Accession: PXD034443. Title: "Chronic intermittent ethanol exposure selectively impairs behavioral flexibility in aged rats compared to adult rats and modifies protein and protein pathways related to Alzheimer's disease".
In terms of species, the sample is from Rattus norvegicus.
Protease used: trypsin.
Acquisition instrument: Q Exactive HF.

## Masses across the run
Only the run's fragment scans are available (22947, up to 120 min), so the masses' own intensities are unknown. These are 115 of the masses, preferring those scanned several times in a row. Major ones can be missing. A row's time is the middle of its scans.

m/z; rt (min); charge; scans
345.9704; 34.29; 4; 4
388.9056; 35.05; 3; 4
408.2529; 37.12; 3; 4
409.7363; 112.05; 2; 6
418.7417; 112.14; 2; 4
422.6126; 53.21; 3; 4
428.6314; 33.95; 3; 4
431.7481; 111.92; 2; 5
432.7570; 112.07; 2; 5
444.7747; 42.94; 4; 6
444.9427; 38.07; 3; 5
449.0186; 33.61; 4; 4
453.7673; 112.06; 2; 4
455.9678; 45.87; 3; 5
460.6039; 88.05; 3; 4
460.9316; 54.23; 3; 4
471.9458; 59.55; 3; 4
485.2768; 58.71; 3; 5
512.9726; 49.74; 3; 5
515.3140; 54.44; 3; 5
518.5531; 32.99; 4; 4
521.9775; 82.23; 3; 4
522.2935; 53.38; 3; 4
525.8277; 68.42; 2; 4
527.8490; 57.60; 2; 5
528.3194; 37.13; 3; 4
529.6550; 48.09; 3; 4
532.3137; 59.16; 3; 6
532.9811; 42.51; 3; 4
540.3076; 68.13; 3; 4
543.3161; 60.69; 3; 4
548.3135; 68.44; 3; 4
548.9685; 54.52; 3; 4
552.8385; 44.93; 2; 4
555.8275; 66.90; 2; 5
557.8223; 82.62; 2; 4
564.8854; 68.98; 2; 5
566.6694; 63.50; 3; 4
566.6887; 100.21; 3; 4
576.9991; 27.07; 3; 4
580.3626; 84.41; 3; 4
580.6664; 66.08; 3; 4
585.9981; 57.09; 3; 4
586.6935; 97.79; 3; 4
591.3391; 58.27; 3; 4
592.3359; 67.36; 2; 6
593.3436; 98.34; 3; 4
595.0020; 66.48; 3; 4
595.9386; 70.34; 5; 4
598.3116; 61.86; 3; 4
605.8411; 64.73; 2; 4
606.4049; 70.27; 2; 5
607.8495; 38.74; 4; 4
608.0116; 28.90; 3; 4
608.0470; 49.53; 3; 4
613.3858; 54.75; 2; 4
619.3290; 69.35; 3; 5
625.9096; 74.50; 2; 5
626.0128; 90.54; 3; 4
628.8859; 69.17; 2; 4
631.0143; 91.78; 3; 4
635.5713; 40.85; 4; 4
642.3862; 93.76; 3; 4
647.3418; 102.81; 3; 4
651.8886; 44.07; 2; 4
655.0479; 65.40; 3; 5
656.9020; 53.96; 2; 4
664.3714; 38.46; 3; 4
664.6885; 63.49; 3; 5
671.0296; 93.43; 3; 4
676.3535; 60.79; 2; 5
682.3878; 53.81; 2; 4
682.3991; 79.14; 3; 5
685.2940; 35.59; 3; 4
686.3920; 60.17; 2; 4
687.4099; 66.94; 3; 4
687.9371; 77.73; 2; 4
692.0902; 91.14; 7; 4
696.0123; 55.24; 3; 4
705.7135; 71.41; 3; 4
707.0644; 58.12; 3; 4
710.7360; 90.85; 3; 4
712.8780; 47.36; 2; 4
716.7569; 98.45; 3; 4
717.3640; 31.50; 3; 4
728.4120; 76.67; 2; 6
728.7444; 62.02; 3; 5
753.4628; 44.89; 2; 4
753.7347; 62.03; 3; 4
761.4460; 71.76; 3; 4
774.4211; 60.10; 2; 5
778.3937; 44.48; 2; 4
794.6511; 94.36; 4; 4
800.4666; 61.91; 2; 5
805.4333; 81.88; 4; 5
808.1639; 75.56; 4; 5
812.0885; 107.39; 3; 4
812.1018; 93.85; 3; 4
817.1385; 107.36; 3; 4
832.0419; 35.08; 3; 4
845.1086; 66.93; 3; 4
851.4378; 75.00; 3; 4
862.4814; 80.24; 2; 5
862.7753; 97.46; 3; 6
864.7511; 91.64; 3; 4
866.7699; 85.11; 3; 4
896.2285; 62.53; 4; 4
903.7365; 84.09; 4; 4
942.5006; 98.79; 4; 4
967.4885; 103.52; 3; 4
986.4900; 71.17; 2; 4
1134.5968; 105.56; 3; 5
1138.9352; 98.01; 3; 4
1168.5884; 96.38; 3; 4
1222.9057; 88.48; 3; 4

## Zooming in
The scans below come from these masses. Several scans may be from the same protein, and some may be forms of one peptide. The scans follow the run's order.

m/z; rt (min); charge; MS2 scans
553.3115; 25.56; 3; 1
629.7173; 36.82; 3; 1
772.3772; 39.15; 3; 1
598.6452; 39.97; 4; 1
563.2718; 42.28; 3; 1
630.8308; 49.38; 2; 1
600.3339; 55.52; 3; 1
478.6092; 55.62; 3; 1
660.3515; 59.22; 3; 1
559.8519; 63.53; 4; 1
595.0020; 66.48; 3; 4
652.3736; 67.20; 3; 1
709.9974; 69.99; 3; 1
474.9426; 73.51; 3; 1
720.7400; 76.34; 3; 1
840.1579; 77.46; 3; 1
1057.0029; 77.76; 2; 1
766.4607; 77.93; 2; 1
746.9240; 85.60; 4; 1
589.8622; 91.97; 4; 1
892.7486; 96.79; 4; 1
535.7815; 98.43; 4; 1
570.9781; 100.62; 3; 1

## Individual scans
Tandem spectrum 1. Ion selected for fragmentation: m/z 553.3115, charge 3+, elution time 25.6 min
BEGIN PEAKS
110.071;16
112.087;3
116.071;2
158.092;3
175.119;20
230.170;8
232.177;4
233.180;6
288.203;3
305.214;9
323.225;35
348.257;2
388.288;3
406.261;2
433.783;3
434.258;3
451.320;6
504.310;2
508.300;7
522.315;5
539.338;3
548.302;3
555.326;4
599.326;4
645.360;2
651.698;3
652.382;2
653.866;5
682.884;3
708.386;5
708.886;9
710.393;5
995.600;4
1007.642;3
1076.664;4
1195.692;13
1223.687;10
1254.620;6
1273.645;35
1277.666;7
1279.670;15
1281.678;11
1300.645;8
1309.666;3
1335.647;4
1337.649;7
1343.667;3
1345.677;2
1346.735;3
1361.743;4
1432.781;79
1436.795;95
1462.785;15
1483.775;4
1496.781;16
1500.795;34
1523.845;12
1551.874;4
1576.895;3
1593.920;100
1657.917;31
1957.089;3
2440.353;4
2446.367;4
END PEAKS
Peak labels:
| m/z | ion |
|---|---|
| 112.09 | imm. R-NH3 |
| 158.09 | y(1)-NH3 |
| 175.12 | y(1) |
| 288.20 | y(2) |
| 305.21 | whole tag |
| 406.26 | a(1) |
| 433.78 | b(2) 2+ |
| 434.26 | b(1) |
| 555.33 | b(4) 2+ |
| 599.33 | y(5)-CH4SO |
| 995.60 | b(3) |
| 1195.69 | a(5) |
| 1223.69 | b(5) |
| 1657.92 | parent |
Candidate: [TMTpro]-EK[TMTpro]ENNM[Oxidation]LR, probable

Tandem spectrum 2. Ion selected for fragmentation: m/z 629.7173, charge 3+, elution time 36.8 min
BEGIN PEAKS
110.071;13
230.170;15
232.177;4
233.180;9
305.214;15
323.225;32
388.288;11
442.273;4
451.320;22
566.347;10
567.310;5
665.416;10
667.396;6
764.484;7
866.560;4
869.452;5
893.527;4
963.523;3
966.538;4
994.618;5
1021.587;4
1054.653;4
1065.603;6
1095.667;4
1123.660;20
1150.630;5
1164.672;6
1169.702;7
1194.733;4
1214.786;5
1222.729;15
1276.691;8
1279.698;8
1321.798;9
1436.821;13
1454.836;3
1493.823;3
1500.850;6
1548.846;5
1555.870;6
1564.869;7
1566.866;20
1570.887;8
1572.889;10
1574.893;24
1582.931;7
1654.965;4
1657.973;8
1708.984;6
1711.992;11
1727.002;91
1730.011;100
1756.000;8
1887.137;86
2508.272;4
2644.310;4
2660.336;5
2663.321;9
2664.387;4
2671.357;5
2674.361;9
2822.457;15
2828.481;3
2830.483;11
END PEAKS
Peak labels:
| m/z | ion |
|---|---|
| 305.21 | whole tag |
| 451.32 | y(1) |
| 566.35 | y(2) |
| 567.31 | y(7)-NH3 2+ |
| 665.42 | y(3) |
| 764.48 | y(4) |
| 866.56 | b(2) |
| 893.53 | y(5) |
| 994.62 | b(3) |
| 1021.59 | y(6) |
| 1095.67 | a(4) |
| 1123.66 | b(4) |
| 1150.63 | y(7) |
| 1194.73 | a(5) |
| 1222.73 | b(5) |
| 1321.80 | b(6) |
| 1436.82 | b(7) |
| 1887.14 | parent |
Candidate: [TMTpro]-K[TMTpro]EQEVVDK[TMTpro], confident

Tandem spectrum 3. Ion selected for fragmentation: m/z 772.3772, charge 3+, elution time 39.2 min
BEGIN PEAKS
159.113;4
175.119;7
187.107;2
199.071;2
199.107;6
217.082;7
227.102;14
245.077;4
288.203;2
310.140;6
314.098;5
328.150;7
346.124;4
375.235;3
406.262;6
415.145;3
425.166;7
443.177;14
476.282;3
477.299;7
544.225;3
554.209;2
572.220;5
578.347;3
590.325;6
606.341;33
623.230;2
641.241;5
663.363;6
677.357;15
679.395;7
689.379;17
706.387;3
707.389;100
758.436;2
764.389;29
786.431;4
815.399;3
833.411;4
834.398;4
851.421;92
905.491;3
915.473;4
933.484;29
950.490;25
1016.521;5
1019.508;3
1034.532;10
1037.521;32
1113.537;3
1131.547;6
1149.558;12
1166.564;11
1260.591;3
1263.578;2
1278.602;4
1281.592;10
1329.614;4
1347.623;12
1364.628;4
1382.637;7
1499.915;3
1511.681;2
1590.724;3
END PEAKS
Peak labels:
| m/z | ion |
|---|---|
| 159.11 | internal SV-CO |
| 175.12 | y(1) |
| 187.11 | internal SV |
| 199.07 | internal TD-H2O |
| 199.11 | internal TP |
| 217.08 | internal TD |
| 227.10 | internal PE |
| 245.08 | internal DE |
| 288.20 | y(2) |
| 310.14 | internal ETP-H2O |
| 328.15 | internal ETP |
| 346.12 | internal ETD |
| 375.24 | y(3) |
| 406.26 | b(1) |
| 443.18 | internal PETD |
| 476.28 | y(4) |
| 477.30 | b(2) |
| 572.22 | internal PETDE |
| 578.35 | a(3) |
| 590.33 | y(5) |
| 606.34 | b(3) |
| 677.36 | y(6) |
| 679.40 | a(4) |
| 689.38 | b(4)-H2O |
| 707.39 | b(4) |
| 764.39 | y(7) |
| 786.43 | b(5)-H2O |
| 833.41 | y(8)-H2O |
| 834.40 | y(8)-NH3 |
| 851.42 | y(8) |
| 905.49 | a(6) |
| 915.47 | b(6)-H2O |
| 933.48 | b(6) |
| 950.49 | y(9) |
| 1016.52 | b(7)-H2O |
| 1019.51 | y(10)-H2O |
| 1034.53 | b(7) |
| 1037.52 | y(10) |
| 1131.55 | b(8)-H2O |
| 1149.56 | b(8) |
| 1166.56 | y(11) |
| 1260.59 | b(9)-H2O |
| 1263.58 | y(12)-H2O |
| 1278.60 | b(9) |
| 1281.59 | y(12) |
| 1347.62 | b(10)-H2O |
| 1364.63 | y(13)-H2O |
| 1382.64 | y(13) |
| 1511.68 | y(14) |
| 1590.72 | y(15)-H2O |
Candidate: [TMTpro]-TAETPETDESVSSSNTSLR, confident

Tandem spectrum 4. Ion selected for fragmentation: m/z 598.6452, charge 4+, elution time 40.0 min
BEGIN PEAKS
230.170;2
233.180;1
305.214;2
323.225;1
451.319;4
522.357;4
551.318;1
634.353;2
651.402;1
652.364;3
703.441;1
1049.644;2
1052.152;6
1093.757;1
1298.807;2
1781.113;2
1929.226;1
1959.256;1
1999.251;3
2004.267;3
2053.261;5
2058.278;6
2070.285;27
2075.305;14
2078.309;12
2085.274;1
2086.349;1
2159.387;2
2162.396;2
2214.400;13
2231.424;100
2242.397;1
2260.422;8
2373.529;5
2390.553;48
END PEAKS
Peak labels:
| m/z | ion |
|---|---|
| 305.21 | whole tag |
| 451.32 | y(1) |
| 703.44 | b(3) |
| 1093.76 | y(4) |
| 1298.81 | b(5) |
Candidate: [TMTpro]-RLEYK[TMTpro]PIK[TMTpro]K[TMTpro], probable

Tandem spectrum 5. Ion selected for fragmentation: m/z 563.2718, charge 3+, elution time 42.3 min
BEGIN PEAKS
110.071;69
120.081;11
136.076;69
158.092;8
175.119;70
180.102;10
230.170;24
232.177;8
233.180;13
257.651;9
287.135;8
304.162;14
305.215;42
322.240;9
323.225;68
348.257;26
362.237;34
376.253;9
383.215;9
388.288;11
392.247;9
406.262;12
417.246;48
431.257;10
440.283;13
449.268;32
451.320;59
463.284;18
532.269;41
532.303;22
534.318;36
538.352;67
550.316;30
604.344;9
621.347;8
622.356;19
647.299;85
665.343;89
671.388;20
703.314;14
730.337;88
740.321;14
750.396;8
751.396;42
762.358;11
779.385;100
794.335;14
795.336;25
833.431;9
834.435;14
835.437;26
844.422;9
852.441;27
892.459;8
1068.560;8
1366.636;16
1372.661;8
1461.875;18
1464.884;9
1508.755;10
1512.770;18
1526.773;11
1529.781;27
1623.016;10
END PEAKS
Peak labels: -
Candidate: unidentified
Some peaks fit a peptide that may have been co-isolated: [TMTpro]-GSTDNLM[Oxidation]DDIER/3 at m/z 562.60, with y(1) 175.12, y(2) 304.16, y(3) 417.25, b(2) 449.27, y(4) 532.27, b(3) 550.32, y(5) 647.30, b(4) 665.34, b(5) 779.39, y(6) 794.34

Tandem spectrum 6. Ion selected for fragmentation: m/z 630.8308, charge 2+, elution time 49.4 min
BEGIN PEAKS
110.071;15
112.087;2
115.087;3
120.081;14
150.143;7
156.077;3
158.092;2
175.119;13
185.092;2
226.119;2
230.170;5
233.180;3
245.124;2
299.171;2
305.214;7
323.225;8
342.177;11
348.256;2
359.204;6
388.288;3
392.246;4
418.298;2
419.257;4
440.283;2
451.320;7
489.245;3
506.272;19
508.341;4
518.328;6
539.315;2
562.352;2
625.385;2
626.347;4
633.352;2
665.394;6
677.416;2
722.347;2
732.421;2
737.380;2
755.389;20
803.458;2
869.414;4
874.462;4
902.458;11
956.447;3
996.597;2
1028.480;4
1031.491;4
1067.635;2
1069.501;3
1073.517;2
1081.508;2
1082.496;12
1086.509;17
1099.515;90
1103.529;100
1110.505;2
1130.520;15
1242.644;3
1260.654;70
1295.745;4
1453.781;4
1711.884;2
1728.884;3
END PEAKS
Peak labels:
| m/z | ion |
|---|---|
| 112.09 | imm. R-NH3 |
| 120.08 | imm. F |
| 158.09 | y(1)-NH3 |
| 175.12 | y(1) |
| 245.12 | y(2)-NH3 |
| 305.21 | whole tag |
| 342.18 | y(3)-NH3 |
| 359.20 | y(3) |
| 392.25 | b(1) |
| 489.25 | y(4)-NH3 |
| 506.27 | y(4) |
| 539.32 | b(2) |
| 626.35 | b(3) |
| 722.35 | y(6) |
| 737.38 | b(4)-H2O |
| 755.39 | b(4) |
| 869.41 | y(7) |
| 874.46 | a(5) |
| 902.46 | b(5) |
| 1260.65 | parent |
Candidate: [TMTpro]-SFSEFPSR, confident

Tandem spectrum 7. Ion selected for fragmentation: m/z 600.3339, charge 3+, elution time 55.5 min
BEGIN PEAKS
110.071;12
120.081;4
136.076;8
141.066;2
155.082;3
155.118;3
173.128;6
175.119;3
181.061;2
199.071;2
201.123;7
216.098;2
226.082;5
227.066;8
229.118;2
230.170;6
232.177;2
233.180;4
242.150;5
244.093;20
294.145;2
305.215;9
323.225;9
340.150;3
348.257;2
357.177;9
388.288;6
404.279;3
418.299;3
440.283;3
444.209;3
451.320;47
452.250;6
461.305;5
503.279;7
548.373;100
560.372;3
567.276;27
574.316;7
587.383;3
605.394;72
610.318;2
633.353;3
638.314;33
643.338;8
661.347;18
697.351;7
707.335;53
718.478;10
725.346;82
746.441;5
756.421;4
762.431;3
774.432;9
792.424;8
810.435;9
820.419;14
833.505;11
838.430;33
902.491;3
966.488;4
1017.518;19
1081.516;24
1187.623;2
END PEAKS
Peak labels:
| m/z | ion |
|---|---|
| 155.08 | internal GP |
| 173.13 | internal SI-CO |
| 201.12 | internal SI |
| 216.10 | internal QD-CO |
| 229.12 | internal DL |
| 242.15 | internal IQ |
| 244.09 | internal QD |
| 305.22 | whole tag |
| 357.18 | internal IQD |
| 444.21 | internal SIQD |
| 451.32 | y(1) |
| 452.25 | b(1) |
| 503.28 | b(2)-CH4SO |
| 548.37 | y(2) |
| 567.28 | b(2) |
| 574.32 | b(3)-CH4SO |
| 587.38 | y(3)-H2O |
| 605.39 | y(3) |
| 610.32 | a(3) |
| 638.31 | b(3) |
| 661.35 | b(4)-CH4SO |
| 697.35 | a(4) |
| 707.34 | b(4)-H2O |
| 718.48 | y(4) |
| 725.35 | b(4) |
| 774.43 | b(5)-CH4SO |
| 810.44 | a(5) |
| 820.42 | b(5)-H2O |
| 833.51 | y(5) |
| 838.43 | b(5) |
| 902.49 | b(6)-CH4SO |
| 966.49 | b(6) |
| 1017.52 | b(7)-CH4SO |
| 1081.52 | b(7) |
| 1187.62 | b(9)-CH4SO |
Candidate: [TMTpro]-M[Oxidation]DASIQDLGPK[TMTpro], confident

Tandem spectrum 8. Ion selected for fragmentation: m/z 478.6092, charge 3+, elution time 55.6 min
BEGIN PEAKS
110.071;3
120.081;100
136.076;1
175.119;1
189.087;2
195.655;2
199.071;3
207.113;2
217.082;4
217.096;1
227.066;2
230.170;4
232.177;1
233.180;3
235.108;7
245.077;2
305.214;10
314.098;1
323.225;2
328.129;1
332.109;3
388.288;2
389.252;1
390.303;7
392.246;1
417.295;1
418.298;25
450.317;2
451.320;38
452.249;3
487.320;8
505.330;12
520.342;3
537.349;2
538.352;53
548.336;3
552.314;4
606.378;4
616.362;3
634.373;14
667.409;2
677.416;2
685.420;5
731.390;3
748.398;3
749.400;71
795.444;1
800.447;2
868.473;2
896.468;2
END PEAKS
Peak labels:
| m/z | ion |
|---|---|
| 120.08 | imm. F |
| 189.09 | internal SE-CO |
| 199.07 | internal SE-H2O |
| 207.11 | internal FS-CO |
| 217.08 | internal SE |
| 217.10 | internal FS-H2O |
| 227.07 | internal ED-H2O |
| 235.11 | internal FS |
| 245.08 | internal ED |
| 305.21 | whole tag |
| 314.10 | internal SED-H2O |
| 332.11 | internal SED |
| 390.30 | a(1) |
| 418.30 | b(1) |
| 451.32 | y(1) |
| 487.32 | b(2)-H2O |
| 505.33 | b(2) |
| 520.34 | y(2)-H2O |
| 538.35 | y(2) |
| 606.38 | a(3) |
| 616.36 | b(3)-H2O |
| 634.37 | b(3) |
| 667.41 | y(3)-H2O |
| 685.42 | y(3) |
| 731.39 | b(4)-H2O |
| 749.40 | b(4) |
| 800.45 | y(4) |
| 868.47 | a(5) |
| 896.47 | b(5) |
Candidate: [TMTpro]-ISEDFSK[TMTpro], confident

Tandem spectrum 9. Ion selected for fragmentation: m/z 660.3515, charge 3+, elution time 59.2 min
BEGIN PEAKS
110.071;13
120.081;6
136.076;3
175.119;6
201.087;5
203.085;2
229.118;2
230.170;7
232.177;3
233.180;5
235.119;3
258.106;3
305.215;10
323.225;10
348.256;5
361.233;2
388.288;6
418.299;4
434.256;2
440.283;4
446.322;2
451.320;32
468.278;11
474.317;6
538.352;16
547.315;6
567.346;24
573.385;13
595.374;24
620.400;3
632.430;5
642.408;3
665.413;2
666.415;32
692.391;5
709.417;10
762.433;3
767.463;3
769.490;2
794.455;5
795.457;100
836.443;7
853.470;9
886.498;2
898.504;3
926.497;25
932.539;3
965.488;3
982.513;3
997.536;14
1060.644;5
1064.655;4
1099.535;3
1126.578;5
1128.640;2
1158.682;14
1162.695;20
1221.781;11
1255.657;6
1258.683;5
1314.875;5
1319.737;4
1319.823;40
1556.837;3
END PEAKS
Peak labels:
| m/z | ion |
|---|---|
| 136.08 | imm. Y |
| 201.09 | internal AE |
| 203.09 | internal MA |
| 229.12 | internal VE |
| 305.22 | whole tag |
| 440.28 | a(1) |
| 451.32 | y(1) |
| 468.28 | b(1) |
| 538.35 | y(2) |
| 567.35 | b(2) |
| 595.37 | y(3) |
| 666.42 | b(3) |
| 692.39 | y(4)-NH3 |
| 709.42 | y(4) |
| 767.46 | a(4) |
| 795.46 | b(4) |
| 836.44 | y(6)-NH3 |
| 853.47 | y(6) |
| 898.50 | a(5) |
| 926.50 | b(5) |
| 965.49 | y(7)-NH3 |
| 982.51 | y(7) |
| 997.54 | b(6) |
| 1126.58 | b(7) |
Candidate: [TMTpro]-YVVEMAEGSNGSK[TMTpro], confident

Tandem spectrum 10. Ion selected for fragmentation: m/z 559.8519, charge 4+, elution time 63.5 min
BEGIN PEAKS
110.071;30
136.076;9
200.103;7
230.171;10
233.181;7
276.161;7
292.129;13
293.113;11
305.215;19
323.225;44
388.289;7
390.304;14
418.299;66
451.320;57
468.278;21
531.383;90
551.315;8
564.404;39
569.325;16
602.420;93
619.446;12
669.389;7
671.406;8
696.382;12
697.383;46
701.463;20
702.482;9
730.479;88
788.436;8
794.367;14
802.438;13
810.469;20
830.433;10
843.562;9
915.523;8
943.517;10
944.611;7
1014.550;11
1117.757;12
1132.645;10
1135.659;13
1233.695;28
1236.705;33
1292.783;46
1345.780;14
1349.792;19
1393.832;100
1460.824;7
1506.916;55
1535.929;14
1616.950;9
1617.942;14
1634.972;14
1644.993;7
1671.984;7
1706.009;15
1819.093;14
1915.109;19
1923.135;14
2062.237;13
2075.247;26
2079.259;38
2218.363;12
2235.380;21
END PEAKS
Peak labels:
| m/z | ion |
|---|---|
| 200.10 | internal AAG |
| 305.22 | whole tag |
| 390.30 | a(1) |
| 418.30 | b(1) |
| 451.32 | y(1) |
| 531.38 | b(2) |
| 602.42 | b(3) |
| 702.48 | a(5) |
| 730.48 | b(5) |
| 1506.92 | b(9) |
| 1616.95 | y(10)-H2O |
| 1617.94 | y(10)-NH3 |
| 1634.97 | y(10) |
| 1671.98 | b(11)-NH3 |
| 1706.01 | y(11) |
| 1819.09 | y(12) |
Candidate: [TMTpro]-LLAAGEK[TMTpro]QSLS[Dehydrated]PK[TMTpro], possible; or [TMTpro]-LLAAGEK[TMTpro]QS[Dehydrated]LSPK[TMTpro], unlikely; or [TMTpro]-LLAAGE[Dehydrated]K[TMTpro]QSLSPK[TMTpro], unlikely

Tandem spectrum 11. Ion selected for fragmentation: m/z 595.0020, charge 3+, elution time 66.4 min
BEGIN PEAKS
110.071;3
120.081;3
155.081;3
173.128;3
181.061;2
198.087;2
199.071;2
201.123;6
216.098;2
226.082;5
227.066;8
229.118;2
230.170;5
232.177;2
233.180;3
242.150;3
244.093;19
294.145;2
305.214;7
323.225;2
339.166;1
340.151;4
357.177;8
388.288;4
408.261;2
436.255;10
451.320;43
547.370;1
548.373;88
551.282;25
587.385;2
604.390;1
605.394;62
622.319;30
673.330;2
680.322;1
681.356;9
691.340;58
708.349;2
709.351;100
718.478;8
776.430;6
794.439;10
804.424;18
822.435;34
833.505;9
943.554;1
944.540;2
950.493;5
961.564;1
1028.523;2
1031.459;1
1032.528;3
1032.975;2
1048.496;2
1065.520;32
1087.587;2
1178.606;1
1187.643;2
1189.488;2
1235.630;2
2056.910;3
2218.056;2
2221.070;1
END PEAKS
Compared with scan 7, this peptide measures about 16.00 Da lighter. Shared peaks include that scan's y(1), y(2), y(3), y(4) and y(5). Moved by the same mass: scan 7's b(1) to 436.26, b(2) to 551.28, b(3) to 622.32, b(4) to 709.35, b(5) to 822.44.
Peak labels:
| m/z | ion |
|---|---|
| 155.08 | internal GP |
| 173.13 | internal SI-CO |
| 201.12 | internal SI |
| 216.10 | internal QD-CO |
| 229.12 | internal DL |
| 242.15 | internal IQ |
| 244.09 | internal QD |
| 305.21 | whole tag |
| 357.18 | internal IQD |
| 408.26 | a(1) |
| 436.26 | b(1) |
| 451.32 | y(1) |
| 548.37 | y(2) |
| 551.28 | b(2) |
| 587.39 | y(3)-H2O |
| 605.39 | y(3) |
| 622.32 | b(3) |
| 681.36 | a(4) |
| 691.34 | b(4)-H2O |
| 709.35 | b(4) |
| 718.48 | y(4) |
| 794.44 | a(5) |
| 804.42 | b(5)-H2O |
| 822.44 | b(5) |
| 833.51 | y(5) |
| 943.55 | y(6)-H2O |
| 944.54 | y(6)-NH3 |
| 950.49 | b(6) |
| 961.56 | y(6) |
| 1048.50 | b(7)-NH3 |
| 1065.52 | b(7) |
| 1178.61 | b(8) |
| 1235.63 | b(9) |
Candidate: [TMTpro]-MDASIQDLGPK[TMTpro], confident

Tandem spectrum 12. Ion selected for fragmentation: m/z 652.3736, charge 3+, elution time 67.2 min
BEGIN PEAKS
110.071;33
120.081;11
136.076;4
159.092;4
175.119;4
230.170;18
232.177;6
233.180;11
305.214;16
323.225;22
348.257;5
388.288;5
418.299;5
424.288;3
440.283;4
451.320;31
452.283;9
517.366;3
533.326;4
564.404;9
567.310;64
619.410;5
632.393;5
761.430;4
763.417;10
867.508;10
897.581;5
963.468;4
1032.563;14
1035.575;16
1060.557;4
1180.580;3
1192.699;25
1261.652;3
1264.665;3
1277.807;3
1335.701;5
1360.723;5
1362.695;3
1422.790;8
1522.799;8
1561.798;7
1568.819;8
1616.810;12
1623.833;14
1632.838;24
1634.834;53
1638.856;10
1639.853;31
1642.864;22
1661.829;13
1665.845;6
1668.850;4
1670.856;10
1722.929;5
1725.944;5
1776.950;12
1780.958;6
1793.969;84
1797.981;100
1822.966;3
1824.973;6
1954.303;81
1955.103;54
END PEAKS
Peak labels: -
Candidate: no reliable match

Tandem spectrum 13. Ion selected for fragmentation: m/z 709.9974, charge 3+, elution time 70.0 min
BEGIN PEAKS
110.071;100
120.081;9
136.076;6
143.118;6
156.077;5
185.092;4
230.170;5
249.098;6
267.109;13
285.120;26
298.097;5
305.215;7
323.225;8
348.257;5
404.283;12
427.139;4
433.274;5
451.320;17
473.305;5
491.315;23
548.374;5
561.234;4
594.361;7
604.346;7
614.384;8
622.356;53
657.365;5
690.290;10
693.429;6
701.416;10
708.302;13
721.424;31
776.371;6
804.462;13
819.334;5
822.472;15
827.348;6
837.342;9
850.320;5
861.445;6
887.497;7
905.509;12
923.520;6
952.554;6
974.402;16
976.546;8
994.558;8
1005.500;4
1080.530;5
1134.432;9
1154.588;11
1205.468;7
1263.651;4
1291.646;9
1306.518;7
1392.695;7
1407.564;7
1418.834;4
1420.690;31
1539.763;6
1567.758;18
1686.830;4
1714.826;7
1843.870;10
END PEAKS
Peak labels:
| m/z | ion |
|---|---|
| 110.07 | imm. H |
| 120.08 | imm. F |
| 267.11 | y(2)-H2O |
| 285.12 | y(2) |
| 298.10 | internal C[Carbamidomethyl]H |
| 305.22 | whole tag |
| 404.28 | b(1) |
| 427.14 | internal C[Carbamidomethyl]HE |
| 473.31 | b(2)-H2O |
| 491.32 | b(2) |
| 561.23 | y(4) |
| 594.36 | a(3) |
| 604.35 | b(3)-H2O |
| 622.36 | b(3) |
| 690.29 | y(5)-H2O |
| 693.43 | a(4) |
| 708.30 | y(5) |
| 721.42 | b(4) |
| 804.46 | b(5)-H2O |
| 819.33 | y(13) 2+ |
| 822.47 | b(5) |
| 837.34 | y(6) |
| 905.51 | b(6)-H2O |
| 923.52 | b(6) |
| 974.40 | y(7) |
| 976.55 | b(7)-H2O |
| 994.56 | b(7) |
| 1134.43 | y(8) |
| 1154.59 | b(8) |
| 1205.47 | y(9) |
| 1263.65 | a(9) |
| 1291.65 | b(9) |
| 1306.52 | y(10) |
| 1392.70 | a(10) |
| 1407.56 | y(11) |
| 1420.69 | b(10) |
| 1539.76 | a(11) |
| 1567.76 | b(11) |
| 1686.83 | a(12) |
| 1714.83 | b(12) |
| 1843.87 | b(13) |
Candidate: [TMTpro]-VSMVTTAC[Carbamidomethyl]HEFFEHE, confident

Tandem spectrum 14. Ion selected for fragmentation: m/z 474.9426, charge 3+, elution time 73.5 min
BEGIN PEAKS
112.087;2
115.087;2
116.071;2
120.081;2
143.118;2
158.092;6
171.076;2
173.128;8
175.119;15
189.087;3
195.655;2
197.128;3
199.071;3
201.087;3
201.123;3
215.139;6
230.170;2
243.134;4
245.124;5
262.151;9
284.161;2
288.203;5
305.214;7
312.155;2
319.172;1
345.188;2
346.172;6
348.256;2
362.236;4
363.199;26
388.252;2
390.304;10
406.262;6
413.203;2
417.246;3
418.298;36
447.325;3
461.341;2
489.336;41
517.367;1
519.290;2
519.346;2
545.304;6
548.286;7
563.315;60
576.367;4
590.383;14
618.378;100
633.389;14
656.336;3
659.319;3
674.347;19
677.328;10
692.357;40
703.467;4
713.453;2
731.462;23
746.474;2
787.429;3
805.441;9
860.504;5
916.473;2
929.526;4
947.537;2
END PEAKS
Peak labels:
| m/z | ion |
|---|---|
| 112.09 | imm. R-NH3 |
| 158.09 | y(1)-NH3 |
| 171.08 | internal TS-H2O |
| 173.13 | internal SL-CO |
| 175.12 | y(1) |
| 189.09 | internal TS |
| 197.13 | internal LT-H2O |
| 201.09 | internal AE |
| 201.12 | internal SL |
| 215.14 | internal LT |
| 243.13 | internal EL |
| 245.12 | y(2)-NH3 |
| 262.15 | y(2) |
| 305.21 | whole tag |
| 345.19 | y(3)-H2O |
| 346.17 | y(3)-NH3 |
| 363.20 | y(3) |
| 390.30 | a(1) |
| 418.30 | b(1) |
| 461.34 | a(2) |
| 489.34 | b(2) |
| 545.30 | y(5)-H2O |
| 563.32 | y(5) |
| 590.38 | a(3) |
| 618.38 | b(3) |
| 674.35 | y(6)-H2O |
| 692.36 | y(6) |
| 703.47 | a(4) |
| 713.45 | b(4)-H2O |
| 731.46 | b(4) |
| 787.43 | y(7)-H2O |
| 805.44 | y(7) |
| 860.50 | b(5) |
| 916.47 | y(8)-H2O |
| 929.53 | b(6)-H2O |
| 947.54 | b(6) |
Candidate: [TMTpro]-IAELESLTSR, confident

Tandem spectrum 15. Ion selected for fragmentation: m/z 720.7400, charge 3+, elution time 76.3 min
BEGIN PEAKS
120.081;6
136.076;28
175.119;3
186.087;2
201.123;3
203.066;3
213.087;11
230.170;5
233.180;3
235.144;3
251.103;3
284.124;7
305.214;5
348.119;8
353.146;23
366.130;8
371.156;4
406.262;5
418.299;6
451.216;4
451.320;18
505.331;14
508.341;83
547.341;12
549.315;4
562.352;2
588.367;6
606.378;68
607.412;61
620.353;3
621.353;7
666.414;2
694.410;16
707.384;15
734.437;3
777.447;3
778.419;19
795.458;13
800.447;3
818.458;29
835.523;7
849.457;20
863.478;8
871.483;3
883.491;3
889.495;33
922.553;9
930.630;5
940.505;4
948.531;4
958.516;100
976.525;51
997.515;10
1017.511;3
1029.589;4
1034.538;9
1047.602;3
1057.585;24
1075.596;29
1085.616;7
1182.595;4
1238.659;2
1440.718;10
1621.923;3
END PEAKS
Peak labels:
| m/z | ion |
|---|---|
| 136.08 | imm. Y |
| 201.12 | internal VT |
| 203.07 | internal SD |
| 213.09 | internal PD |
| 251.10 | internal YS |
| 284.12 | internal PDA |
| 305.21 | whole tag |
| 348.12 | internal YSD-H2O |
| 366.13 | internal YSD |
| 371.16 | internal PDAS |
| 406.26 | b(1) |
| 451.32 | y(1) |
| 505.33 | b(2) |
| 508.34 | y(2) |
| 588.37 | b(3)-H2O |
| 606.38 | b(3) |
| 607.41 | y(3) |
| 800.45 | b(5)-H2O |
| 818.46 | b(5) |
| 835.52 | y(5) |
| 871.48 | b(6)-H2O |
| 889.50 | b(6) |
| 922.55 | y(6) |
| 948.53 | a(7) |
| 958.52 | b(7)-H2O |
| 976.53 | b(7) |
| 1047.60 | a(8) |
| 1057.59 | b(8)-H2O |
| 1075.60 | b(8) |
| 1085.62 | y(7) |
| 1238.66 | b(9) |
| 1440.72 | b(11) |
Candidate: [TMTpro]-TVTPDASVYSDIVGK[TMTpro], confident
Probably co-isolated: [TMTpro]-IEFTSDQGQAASAFNIR/3 at m/z 720.37, with y(1) 175.12, b(2) 547.34, y(4) 549.32, y(5) 620.35, b(3) 694.41, y(6) 707.38, y(7) 778.42, b(4) 795.46, y(8) 849.46, b(6) 997.52, y(10) 1034.54, b(8) 1182.60

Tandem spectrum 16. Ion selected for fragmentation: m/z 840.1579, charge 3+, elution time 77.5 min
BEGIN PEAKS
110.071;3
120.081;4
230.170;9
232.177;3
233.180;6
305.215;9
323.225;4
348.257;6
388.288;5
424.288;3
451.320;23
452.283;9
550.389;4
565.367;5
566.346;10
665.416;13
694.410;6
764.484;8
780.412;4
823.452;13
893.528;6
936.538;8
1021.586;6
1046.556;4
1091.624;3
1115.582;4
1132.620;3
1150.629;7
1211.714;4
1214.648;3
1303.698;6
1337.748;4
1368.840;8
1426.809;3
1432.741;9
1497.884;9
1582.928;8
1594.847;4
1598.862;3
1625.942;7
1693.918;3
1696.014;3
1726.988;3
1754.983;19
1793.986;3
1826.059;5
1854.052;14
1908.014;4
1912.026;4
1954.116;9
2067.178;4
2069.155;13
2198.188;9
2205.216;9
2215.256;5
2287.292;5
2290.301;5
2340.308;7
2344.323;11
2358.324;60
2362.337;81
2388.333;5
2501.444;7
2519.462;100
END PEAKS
Against scan 2, the neutral mass is about 631.32 Da heavier. The peaks in common include that scan's y(1), y(2), y(3), y(4), y(5), y(6) and y(7). Shifted by that mass: that scan's b(2) to 1497.88 (b(7) here), b(3) to 1625.94 (b(8) here), b(4) to 1754.98 (b(9) here), b(5) to 1854.05 (b(10) here).
Peak labels:
| m/z | ion |
|---|---|
| 120.08 | imm. F |
| 305.22 | whole tag |
| 424.29 | a(1) |
| 451.32 | y(1) |
| 452.28 | b(1) |
| 565.37 | b(2) |
| 566.35 | y(2) |
| 665.42 | y(3) |
| 694.41 | b(3) |
| 764.48 | y(4) |
| 823.45 | b(4) |
| 893.53 | y(5) |
| 936.54 | b(5) |
| 1021.59 | y(6) |
| 1132.62 | y(7)-H2O |
| 1150.63 | y(7) |
| 1368.84 | b(6) |
| 1497.88 | b(7) |
| 1582.93 | y(8) |
| 1625.94 | b(8) |
| 1696.01 | y(9) |
| 1726.99 | a(9) |
| 1754.98 | b(9) |
| 1826.06 | a(10) |
| 1854.05 | b(10) |
| 1954.12 | y(11) |
| 2067.18 | y(12) |
Candidate: [TMTpro]-FLEEIK[TMTpro]EQEVVDK[TMTpro], confident

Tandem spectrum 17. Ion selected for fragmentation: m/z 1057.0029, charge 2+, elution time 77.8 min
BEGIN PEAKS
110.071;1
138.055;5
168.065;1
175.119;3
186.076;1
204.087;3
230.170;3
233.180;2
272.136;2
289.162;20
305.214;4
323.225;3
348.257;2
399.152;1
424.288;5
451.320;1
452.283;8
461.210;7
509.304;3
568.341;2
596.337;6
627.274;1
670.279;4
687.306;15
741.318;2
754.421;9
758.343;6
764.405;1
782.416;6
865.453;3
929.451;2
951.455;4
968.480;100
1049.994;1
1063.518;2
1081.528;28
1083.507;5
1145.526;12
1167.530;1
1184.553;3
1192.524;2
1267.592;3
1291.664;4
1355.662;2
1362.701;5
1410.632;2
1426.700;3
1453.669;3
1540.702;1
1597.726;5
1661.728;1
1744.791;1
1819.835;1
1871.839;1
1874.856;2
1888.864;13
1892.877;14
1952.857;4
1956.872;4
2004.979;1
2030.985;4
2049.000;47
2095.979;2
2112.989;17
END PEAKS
Peak labels:
| m/z | ion |
|---|---|
| 175.12 | y(1) |
| 272.14 | y(2)-NH3 |
| 289.16 | y(2) |
| 305.21 | whole tag |
| 399.15 | internal PEGD |
| 424.29 | a(1) |
| 452.28 | b(1) |
| 461.21 | y(4) |
| 509.30 | b(2) |
| 568.34 | a(3) |
| 596.34 | b(3) |
| 670.28 | y(6)-NH3 |
| 687.31 | y(6) |
| 741.32 | y(7)-NH3 |
| 754.42 | a(4) |
| 758.34 | y(7) |
| 764.41 | b(4)-H2O |
| 782.42 | b(4) |
| 865.45 | b(5)-CH4SO |
| 929.45 | b(5) |
| 951.46 | y(9)-NH3 |
| 968.48 | y(9) |
| 1081.53 | b(7)-CH4SO |
| 1083.51 | y(10) |
| 1145.53 | b(7) |
| 1167.53 | y(11)-NH3 |
| 1184.55 | y(11) |
| 1267.59 | y(12)-CH4SO |
| 1291.66 | b(9)-CH4SO |
| 1355.66 | b(9) |
| 1362.70 | b(10)-CH4SO |
| 1426.70 | b(10) |
| 1453.67 | y(13)-CH4SO |
| 1540.70 | y(14)-CH4SO |
| 1597.73 | y(15)-CH4SO |
| 1661.73 | y(15) |
| 2112.99 | parent |
Candidate: [TMTpro]-FGSWM[Oxidation]TDPLAPEGDNR, confident

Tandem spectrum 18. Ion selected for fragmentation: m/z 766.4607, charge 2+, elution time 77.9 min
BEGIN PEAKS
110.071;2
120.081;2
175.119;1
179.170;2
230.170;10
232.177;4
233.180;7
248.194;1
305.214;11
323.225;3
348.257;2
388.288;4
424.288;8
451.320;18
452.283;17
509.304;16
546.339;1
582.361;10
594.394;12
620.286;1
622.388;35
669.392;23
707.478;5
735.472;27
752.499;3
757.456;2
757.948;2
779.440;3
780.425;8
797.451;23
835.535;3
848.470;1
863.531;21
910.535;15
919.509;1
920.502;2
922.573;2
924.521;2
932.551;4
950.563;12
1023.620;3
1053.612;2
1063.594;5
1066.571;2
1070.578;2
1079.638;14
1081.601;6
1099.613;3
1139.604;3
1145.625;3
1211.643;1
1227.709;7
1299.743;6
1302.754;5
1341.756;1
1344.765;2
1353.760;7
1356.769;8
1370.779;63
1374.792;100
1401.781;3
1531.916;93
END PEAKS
Peak labels:
| m/z | ion |
|---|---|
| 120.08 | imm. F |
| 305.21 | whole tag |
| 424.29 | a(1) |
| 451.32 | y(1) |
| 452.28 | b(1) |
| 509.30 | b(2) |
| 582.36 | y(2) |
| 594.39 | a(3) |
| 622.39 | b(3) |
| 669.39 | y(3) |
| 707.48 | a(4) |
| 735.47 | b(4) |
| 757.46 | parent-H2O 2+ |
| 757.95 | parent-NH3 2+ |
| 779.44 | y(4)-H2O |
| 780.43 | y(4)-NH3 |
| 797.45 | y(4) |
| 835.54 | a(5) |
| 863.53 | b(5) |
| 910.54 | y(5) |
| 922.57 | a(6) |
| 932.55 | b(6)-H2O |
| 950.56 | b(6) |
| 1023.62 | y(6) |
| 1053.61 | a(7) |
| 1063.59 | b(7)-H2O |
| 1081.60 | b(7) |
| 1531.92 | parent |
Candidate: [TMTpro]-FGLIQSMK[TMTpro], confident

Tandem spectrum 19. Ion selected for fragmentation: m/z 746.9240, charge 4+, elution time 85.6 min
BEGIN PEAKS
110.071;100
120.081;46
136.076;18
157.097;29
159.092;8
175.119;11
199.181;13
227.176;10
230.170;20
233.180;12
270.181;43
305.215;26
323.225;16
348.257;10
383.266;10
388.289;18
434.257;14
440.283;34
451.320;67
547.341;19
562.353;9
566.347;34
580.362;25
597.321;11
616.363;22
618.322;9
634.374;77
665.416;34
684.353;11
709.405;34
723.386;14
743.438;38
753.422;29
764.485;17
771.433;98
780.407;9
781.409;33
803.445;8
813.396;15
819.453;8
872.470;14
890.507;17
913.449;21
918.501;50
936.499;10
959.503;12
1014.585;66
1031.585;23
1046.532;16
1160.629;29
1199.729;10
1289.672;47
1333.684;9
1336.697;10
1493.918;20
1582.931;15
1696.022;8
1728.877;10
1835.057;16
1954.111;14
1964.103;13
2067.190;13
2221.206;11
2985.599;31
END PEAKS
Compared with scan 16, the neutral mass is about 466.22 Da heavier. The peaks in common include that scan's y(1), y(2), y(3), y(4), y(8), y(9), y(11) and y(12). Shifted by that mass: that scan's b(1) to 918.50 (b(5) here), b(2) to 1031.59 (b(6) here), b(3) to 1160.63 (b(7) here), b(4) to 1289.67 (b(8) here), b(6) to 1835.06 (b(10) here).
Peak labels:
| m/z | ion |
|---|---|
| 110.07 | imm. H |
| 120.08 | imm. F |
| 305.22 | whole tag |
| 434.26 | b(1) |
| 451.32 | y(1) |
| 547.34 | b(2) |
| 562.35 | internal K[TMTpro]E |
| 566.35 | y(2) |
| 616.36 | b(3)-H2O |
| 634.37 | b(3) |
| 665.42 | y(3) |
| 743.44 | a(4) |
| 753.42 | b(4)-H2O |
| 764.49 | y(4) |
| 771.43 | b(4) |
| 819.45 | internal K[TMTpro]EQE |
| 890.51 | a(5) |
| 918.50 | b(5) |
| 1031.59 | b(6) |
| 1160.63 | b(7) |
| 1289.67 | b(8) |
| 1582.93 | y(8) |
| 1696.02 | y(9) |
| 1835.06 | b(10) |
| 1954.11 | y(11) |
| 1964.10 | b(11) |
| 2067.19 | y(12) |
| 2221.21 | b(13) |
Candidate: [TMTpro]-ELSHFLEEIK[TMTpro]EQEVVDK[TMTpro], confident

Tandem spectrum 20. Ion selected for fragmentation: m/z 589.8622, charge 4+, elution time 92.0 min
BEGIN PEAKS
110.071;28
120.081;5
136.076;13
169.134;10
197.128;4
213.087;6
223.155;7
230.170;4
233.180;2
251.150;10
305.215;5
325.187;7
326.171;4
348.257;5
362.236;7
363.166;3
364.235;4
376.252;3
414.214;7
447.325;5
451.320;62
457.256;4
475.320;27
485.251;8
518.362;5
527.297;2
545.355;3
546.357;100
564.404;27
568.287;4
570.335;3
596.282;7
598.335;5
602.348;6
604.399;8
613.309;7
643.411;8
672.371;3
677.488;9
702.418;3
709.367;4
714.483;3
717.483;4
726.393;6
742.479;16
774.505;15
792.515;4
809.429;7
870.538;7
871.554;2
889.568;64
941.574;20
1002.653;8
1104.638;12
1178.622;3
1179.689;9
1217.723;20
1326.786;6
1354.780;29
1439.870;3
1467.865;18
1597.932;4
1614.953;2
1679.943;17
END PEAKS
Peak labels:
| m/z | ion |
|---|---|
| 110.07 | imm. H |
| 136.08 | imm. Y |
| 169.13 | internal PV-CO |
| 197.13 | internal PV |
| 213.09 | internal PD |
| 223.16 | internal LH-CO |
| 251.15 | internal LH |
| 305.22 | whole tag |
| 325.19 | internal PVQ |
| 326.17 | internal IPD |
| 362.24 | b(1) |
| 363.17 | internal QAY |
| 364.24 | internal LHI |
| 414.21 | internal YLH |
| 447.33 | a(2) |
| 451.32 | y(1) |
| 475.32 | b(2) |
| 485.25 | internal AYLH |
| 518.36 | a(3) |
| 527.30 | internal YLHI |
| 546.36 | b(3) |
| 564.40 | y(2) |
| 643.41 | b(4) |
| 672.37 | internal PVQAYL |
| 677.49 | y(3) |
| 714.48 | a(5) |
| 742.48 | b(5) |
| 774.51 | y(4)-H2O |
| 792.52 | y(4) |
| 870.54 | b(6) |
| 871.55 | y(5)-H2O |
| 889.57 | y(5) |
| 941.57 | b(7) |
| 1002.65 | y(6) |
| 1104.64 | b(8) |
| 1217.72 | b(9) |
| 1326.79 | a(10) |
| 1354.78 | b(10) |
| 1439.87 | a(11) |
| 1467.87 | b(11) |
| 1597.93 | y(11)-NH3 |
| 1614.95 | y(11) |
| 1679.94 | b(13) |
Candidate: [TMTpro]-GLAPVQAYLHIPDIIK[TMTpro], confident

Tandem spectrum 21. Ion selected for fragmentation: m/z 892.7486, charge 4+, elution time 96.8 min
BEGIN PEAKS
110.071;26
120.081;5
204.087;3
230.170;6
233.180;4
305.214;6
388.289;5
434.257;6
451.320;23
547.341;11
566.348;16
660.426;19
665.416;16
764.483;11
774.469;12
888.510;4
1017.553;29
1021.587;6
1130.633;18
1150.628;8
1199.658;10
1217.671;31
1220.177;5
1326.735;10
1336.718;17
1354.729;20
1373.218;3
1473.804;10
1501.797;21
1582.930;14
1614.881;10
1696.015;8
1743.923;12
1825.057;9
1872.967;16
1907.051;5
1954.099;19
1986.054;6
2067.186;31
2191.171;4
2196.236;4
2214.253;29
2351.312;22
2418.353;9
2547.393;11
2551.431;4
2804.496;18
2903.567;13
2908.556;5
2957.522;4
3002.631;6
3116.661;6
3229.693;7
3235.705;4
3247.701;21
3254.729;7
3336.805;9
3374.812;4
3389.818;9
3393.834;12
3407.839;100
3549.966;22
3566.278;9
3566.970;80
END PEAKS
Against scan 19, the neutral mass is about 583.30 Da heavier. Shared peaks include scan 19's y(1), y(2), y(3), y(4), y(8), y(9), y(11) and y(12). Moved by the same mass: scan 19's b(3) to 1217.67 (b(8) here), b(4) to 1354.73 (b(9) here), b(5) to 1501.80 (b(10) here), b(6) to 1614.88 (b(11) here), b(7) to 1743.92 (b(12) here).
Peak labels:
| m/z | ion |
|---|---|
| 110.07 | imm. H |
| 120.08 | imm. F |
| 305.21 | whole tag |
| 434.26 | b(1) |
| 451.32 | y(1) |
| 547.34 | b(2) |
| 566.35 | y(2) |
| 660.43 | b(3) |
| 665.42 | y(3) |
| 764.48 | y(4) |
| 774.47 | b(4) |
| 888.51 | b(5) |
| 1017.55 | b(6) |
| 1021.59 | y(6) |
| 1130.63 | b(7) |
| 1150.63 | y(7) |
| 1199.66 | b(8)-H2O |
| 1217.67 | b(8) |
| 1326.74 | a(9) |
| 1336.72 | b(9)-H2O |
| 1354.73 | b(9) |
| 1473.80 | a(10) |
| 1501.80 | b(10) |
| 1582.93 | y(8) |
| 1614.88 | b(11) |
| 1696.02 | y(9) |
| 1743.92 | b(12) |
| 1825.06 | y(10) |
| 1872.97 | b(13) |
| 1954.10 | y(11) |
| 1986.05 | b(14) |
| 2067.19 | y(12) |
| 2196.24 | y(13)-H2O |
| 2214.25 | y(13) |
| 2351.31 | y(14) |
| 2418.35 | b(15) |
| 2547.39 | b(16) |
| 2551.43 | y(16) |
| 2804.50 | b(18) |
| 2903.57 | b(19) |
| 2908.56 | y(19) |
| 3002.63 | b(20) |
Candidate: [TMTpro]-ELINNELSHFLEEIK[TMTpro]EQEVVDK[TMTpro], confident

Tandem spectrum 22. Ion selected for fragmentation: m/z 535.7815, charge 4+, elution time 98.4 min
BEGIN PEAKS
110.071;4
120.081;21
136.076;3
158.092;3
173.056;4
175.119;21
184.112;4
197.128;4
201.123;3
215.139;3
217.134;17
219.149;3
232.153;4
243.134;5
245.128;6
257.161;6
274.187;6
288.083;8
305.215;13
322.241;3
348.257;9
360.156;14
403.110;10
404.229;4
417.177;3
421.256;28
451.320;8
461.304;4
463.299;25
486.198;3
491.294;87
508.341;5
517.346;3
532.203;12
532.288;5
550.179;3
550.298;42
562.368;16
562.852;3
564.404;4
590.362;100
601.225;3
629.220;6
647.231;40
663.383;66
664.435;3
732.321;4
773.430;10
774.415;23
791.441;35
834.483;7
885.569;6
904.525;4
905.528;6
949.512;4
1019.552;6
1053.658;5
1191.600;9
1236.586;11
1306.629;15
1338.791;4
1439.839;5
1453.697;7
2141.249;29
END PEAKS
Peak labels:
| m/z | ion |
|---|---|
| 120.08 | imm. F |
| 158.09 | y(1)-NH3 |
| 173.06 | internal DG |
| 175.12 | y(1) |
| 197.13 | internal VP |
| 215.14 | internal LE-CO |
| 217.13 | internal PF-CO |
| 243.13 | internal LE |
| 245.13 | internal PF |
| 257.16 | y(2)-NH3 |
| 274.19 | y(2) |
| 288.08 | internal DGD |
| 305.22 | whole tag |
| 360.16 | internal PFD |
| 403.11 | internal DGDD |
| 404.23 | y(3)-NH3 |
| 417.18 | internal PFDG |
| 421.26 | y(3) |
| 463.30 | a(1) |
| 491.29 | b(1) |
| 532.20 | internal PFDGD |
| 532.29 | y(4)-H2O |
| 550.30 | y(4) |
| 562.37 | a(2) |
| 590.36 | b(2) |
| 647.23 | internal PFDGDD |
| 663.38 | y(5) |
| 773.43 | y(6)-H2O |
| 774.42 | y(6)-NH3 |
| 791.44 | y(6) |
| 834.48 | b(4) |
| 904.53 | y(7) |
| 949.51 | b(5) |
| 1019.55 | y(8) |
| 1191.60 | y(10) |
| 1236.59 | b(8) |
| 1306.63 | y(11) |
| 1453.70 | y(12) |
Candidate: [TMTpro]-WVPFDGDDIQLEFVR, confident

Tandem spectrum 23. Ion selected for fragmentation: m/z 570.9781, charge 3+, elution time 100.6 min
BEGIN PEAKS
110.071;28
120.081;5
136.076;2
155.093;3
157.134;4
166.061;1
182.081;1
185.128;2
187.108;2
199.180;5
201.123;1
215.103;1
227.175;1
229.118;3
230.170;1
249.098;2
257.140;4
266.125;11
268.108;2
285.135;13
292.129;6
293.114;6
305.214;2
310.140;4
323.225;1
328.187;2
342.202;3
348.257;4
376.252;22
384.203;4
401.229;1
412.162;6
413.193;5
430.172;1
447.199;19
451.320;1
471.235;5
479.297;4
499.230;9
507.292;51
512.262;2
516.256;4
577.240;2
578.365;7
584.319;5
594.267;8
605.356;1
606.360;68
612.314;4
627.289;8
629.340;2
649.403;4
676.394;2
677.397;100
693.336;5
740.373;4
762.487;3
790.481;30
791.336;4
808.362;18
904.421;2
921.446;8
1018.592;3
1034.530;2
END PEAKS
Peak labels:
| m/z | ion |
|---|---|
| 110.07 | imm. H |
| 120.08 | imm. F |
| 136.08 | imm. Y |
| 157.13 | internal AL-CO |
| 182.08 | y(1) |
| 185.13 | internal AL |
| 187.11 | internal DV-CO |
| 199.18 | internal LI-CO |
| 201.12 | internal ID-CO |
| 215.10 | internal DV |
| 227.18 | internal LI |
| 229.12 | internal ID |
| 257.14 | internal FH-CO |
| 266.13 | internal HQ |
| 285.14 | internal FH |
| 292.13 | y(2)-H2O |
| 293.11 | y(2)-NH3 |
| 305.21 | whole tag |
| 310.14 | y(2) |
| 328.19 | internal IDV |
| 342.20 | internal LID |
| 348.26 | a(1) |
| 376.25 | b(1) |
| 384.20 | internal VFH |
| 413.19 | internal FHQ |
| 430.17 | y(3)-NH3 |
| 447.20 | y(3) |
| 479.30 | a(2) |
| 499.23 | internal DVFH |
| 507.29 | b(2) |
| 512.26 | internal VFHQ |
| 577.24 | y(4)-NH3 |
| 578.37 | a(3) |
| 594.27 | y(4) |
| 606.36 | b(3) |
| 649.40 | a(4) |
| 677.40 | b(4) |
| 693.34 | y(5) |
| 762.49 | a(5) |
| 790.48 | b(5) |
| 791.34 | y(6)-NH3 |
| 808.36 | y(6) |
| 904.42 | y(7)-NH3 |
| 921.45 | y(7) |
| 1018.59 | b(7) |
| 1034.53 | y(8) |
Candidate: [TMTpro]-AMVALIDVFHQY, confident

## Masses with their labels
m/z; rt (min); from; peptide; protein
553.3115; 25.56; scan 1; [TMTpro]-EK[TMTpro]ENNM[Oxidation]LR; Erc1
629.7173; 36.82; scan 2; [TMTpro]-K[TMTpro]EQEVVDK[TMTpro]; S100b
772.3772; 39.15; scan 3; [TMTpro]-TAETPETDESVSSSNTSLR; Mast4
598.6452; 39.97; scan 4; [TMTpro]-RLEYK[TMTpro]PIK[TMTpro]K[TMTpro]; Pc
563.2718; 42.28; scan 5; unlabelled; -
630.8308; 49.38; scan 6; [TMTpro]-SFSEFPSR; Skic2
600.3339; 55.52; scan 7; [TMTpro]-M[Oxidation]DASIQDLGPK[TMTpro]; Tbc1d24
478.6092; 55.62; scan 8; [TMTpro]-ISEDFSK[TMTpro]; Skic2
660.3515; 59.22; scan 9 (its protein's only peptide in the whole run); [TMTpro]-YVVEMAEGSNGSK[TMTpro]; Fndc3a (rests on one peptide)
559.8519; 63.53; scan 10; [TMTpro]-LLAAGEK[TMTpro]QSLS[Dehydrated]PK[TMTpro] (site uncertain); Mast4
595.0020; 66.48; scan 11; [TMTpro]-MDASIQDLGPK[TMTpro]; Tbc1d24
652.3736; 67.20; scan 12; unlabelled; -
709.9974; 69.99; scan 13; [TMTpro]-VSMVTTAC[Carbamidomethyl]HEFFEHE; S100b
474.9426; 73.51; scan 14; [TMTpro]-IAELESLTSR; Erc1
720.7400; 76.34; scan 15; [TMTpro]-TVTPDASVYSDIVGK[TMTpro]; Tbc1d24
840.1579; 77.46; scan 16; [TMTpro]-FLEEIK[TMTpro]EQEVVDK[TMTpro]; S100b
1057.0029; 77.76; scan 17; [TMTpro]-FGSWM[Oxidation]TDPLAPEGDNR; Olfm1
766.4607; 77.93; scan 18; [TMTpro]-FGLIQSMK[TMTpro]; Ist1
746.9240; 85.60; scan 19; [TMTpro]-ELSHFLEEIK[TMTpro]EQEVVDK[TMTpro]; S100b
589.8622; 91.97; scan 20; [TMTpro]-GLAPVQAYLHIPDIIK[TMTpro]; Pc
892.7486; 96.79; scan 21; [TMTpro]-ELINNELSHFLEEIK[TMTpro]EQEVVDK[TMTpro]; S100b
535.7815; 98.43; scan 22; [TMTpro]-WVPFDGDDIQLEFVR; Ddost
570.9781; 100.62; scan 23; [TMTpro]-AMVALIDVFHQY; S100b

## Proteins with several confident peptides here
- Scans 1 and 14: 2 peptides of ELKS/Rab6-interacting/CAST family member 1 (Erc1, Q811U3). These scans cover residues 354-361 and 751-760 of its 948 residues.
- Scans 2, 13, 16, 19, 21 and 23: 6 peptides of Protein S100-B (S100b, P04631). These scans cover residues 7-18, 35-56 and 78-92 of its 92 residues.
- Scans 3 and 10: 2 peptides of non-specific serine/threonine protein kinase (Mast4, A0ABK0M1X8). These scans cover residues 577-595 and 2359-2371 of its 2654 residues.
- Scans 4 and 20: 2 peptides of Pyruvate carboxylase, mitochondrial (Pc, P52873). These scans cover residues 31-39 and 89-104 of its 1178 residues.
- Scans 6 and 8: 2 peptides of SKI2 subunit of superkiller complex (Skic2, A0ABK0KVJ4). These scans cover residues 766-773 and 938-944 of its 1244 residues.
- Scans 7, 11 and 15: 2 peptides of TBC1 domain family member 24 (Tbc1d24, A0A0G2K5B0). These scans cover residues 15-25 and 66-80 of its 562 residues.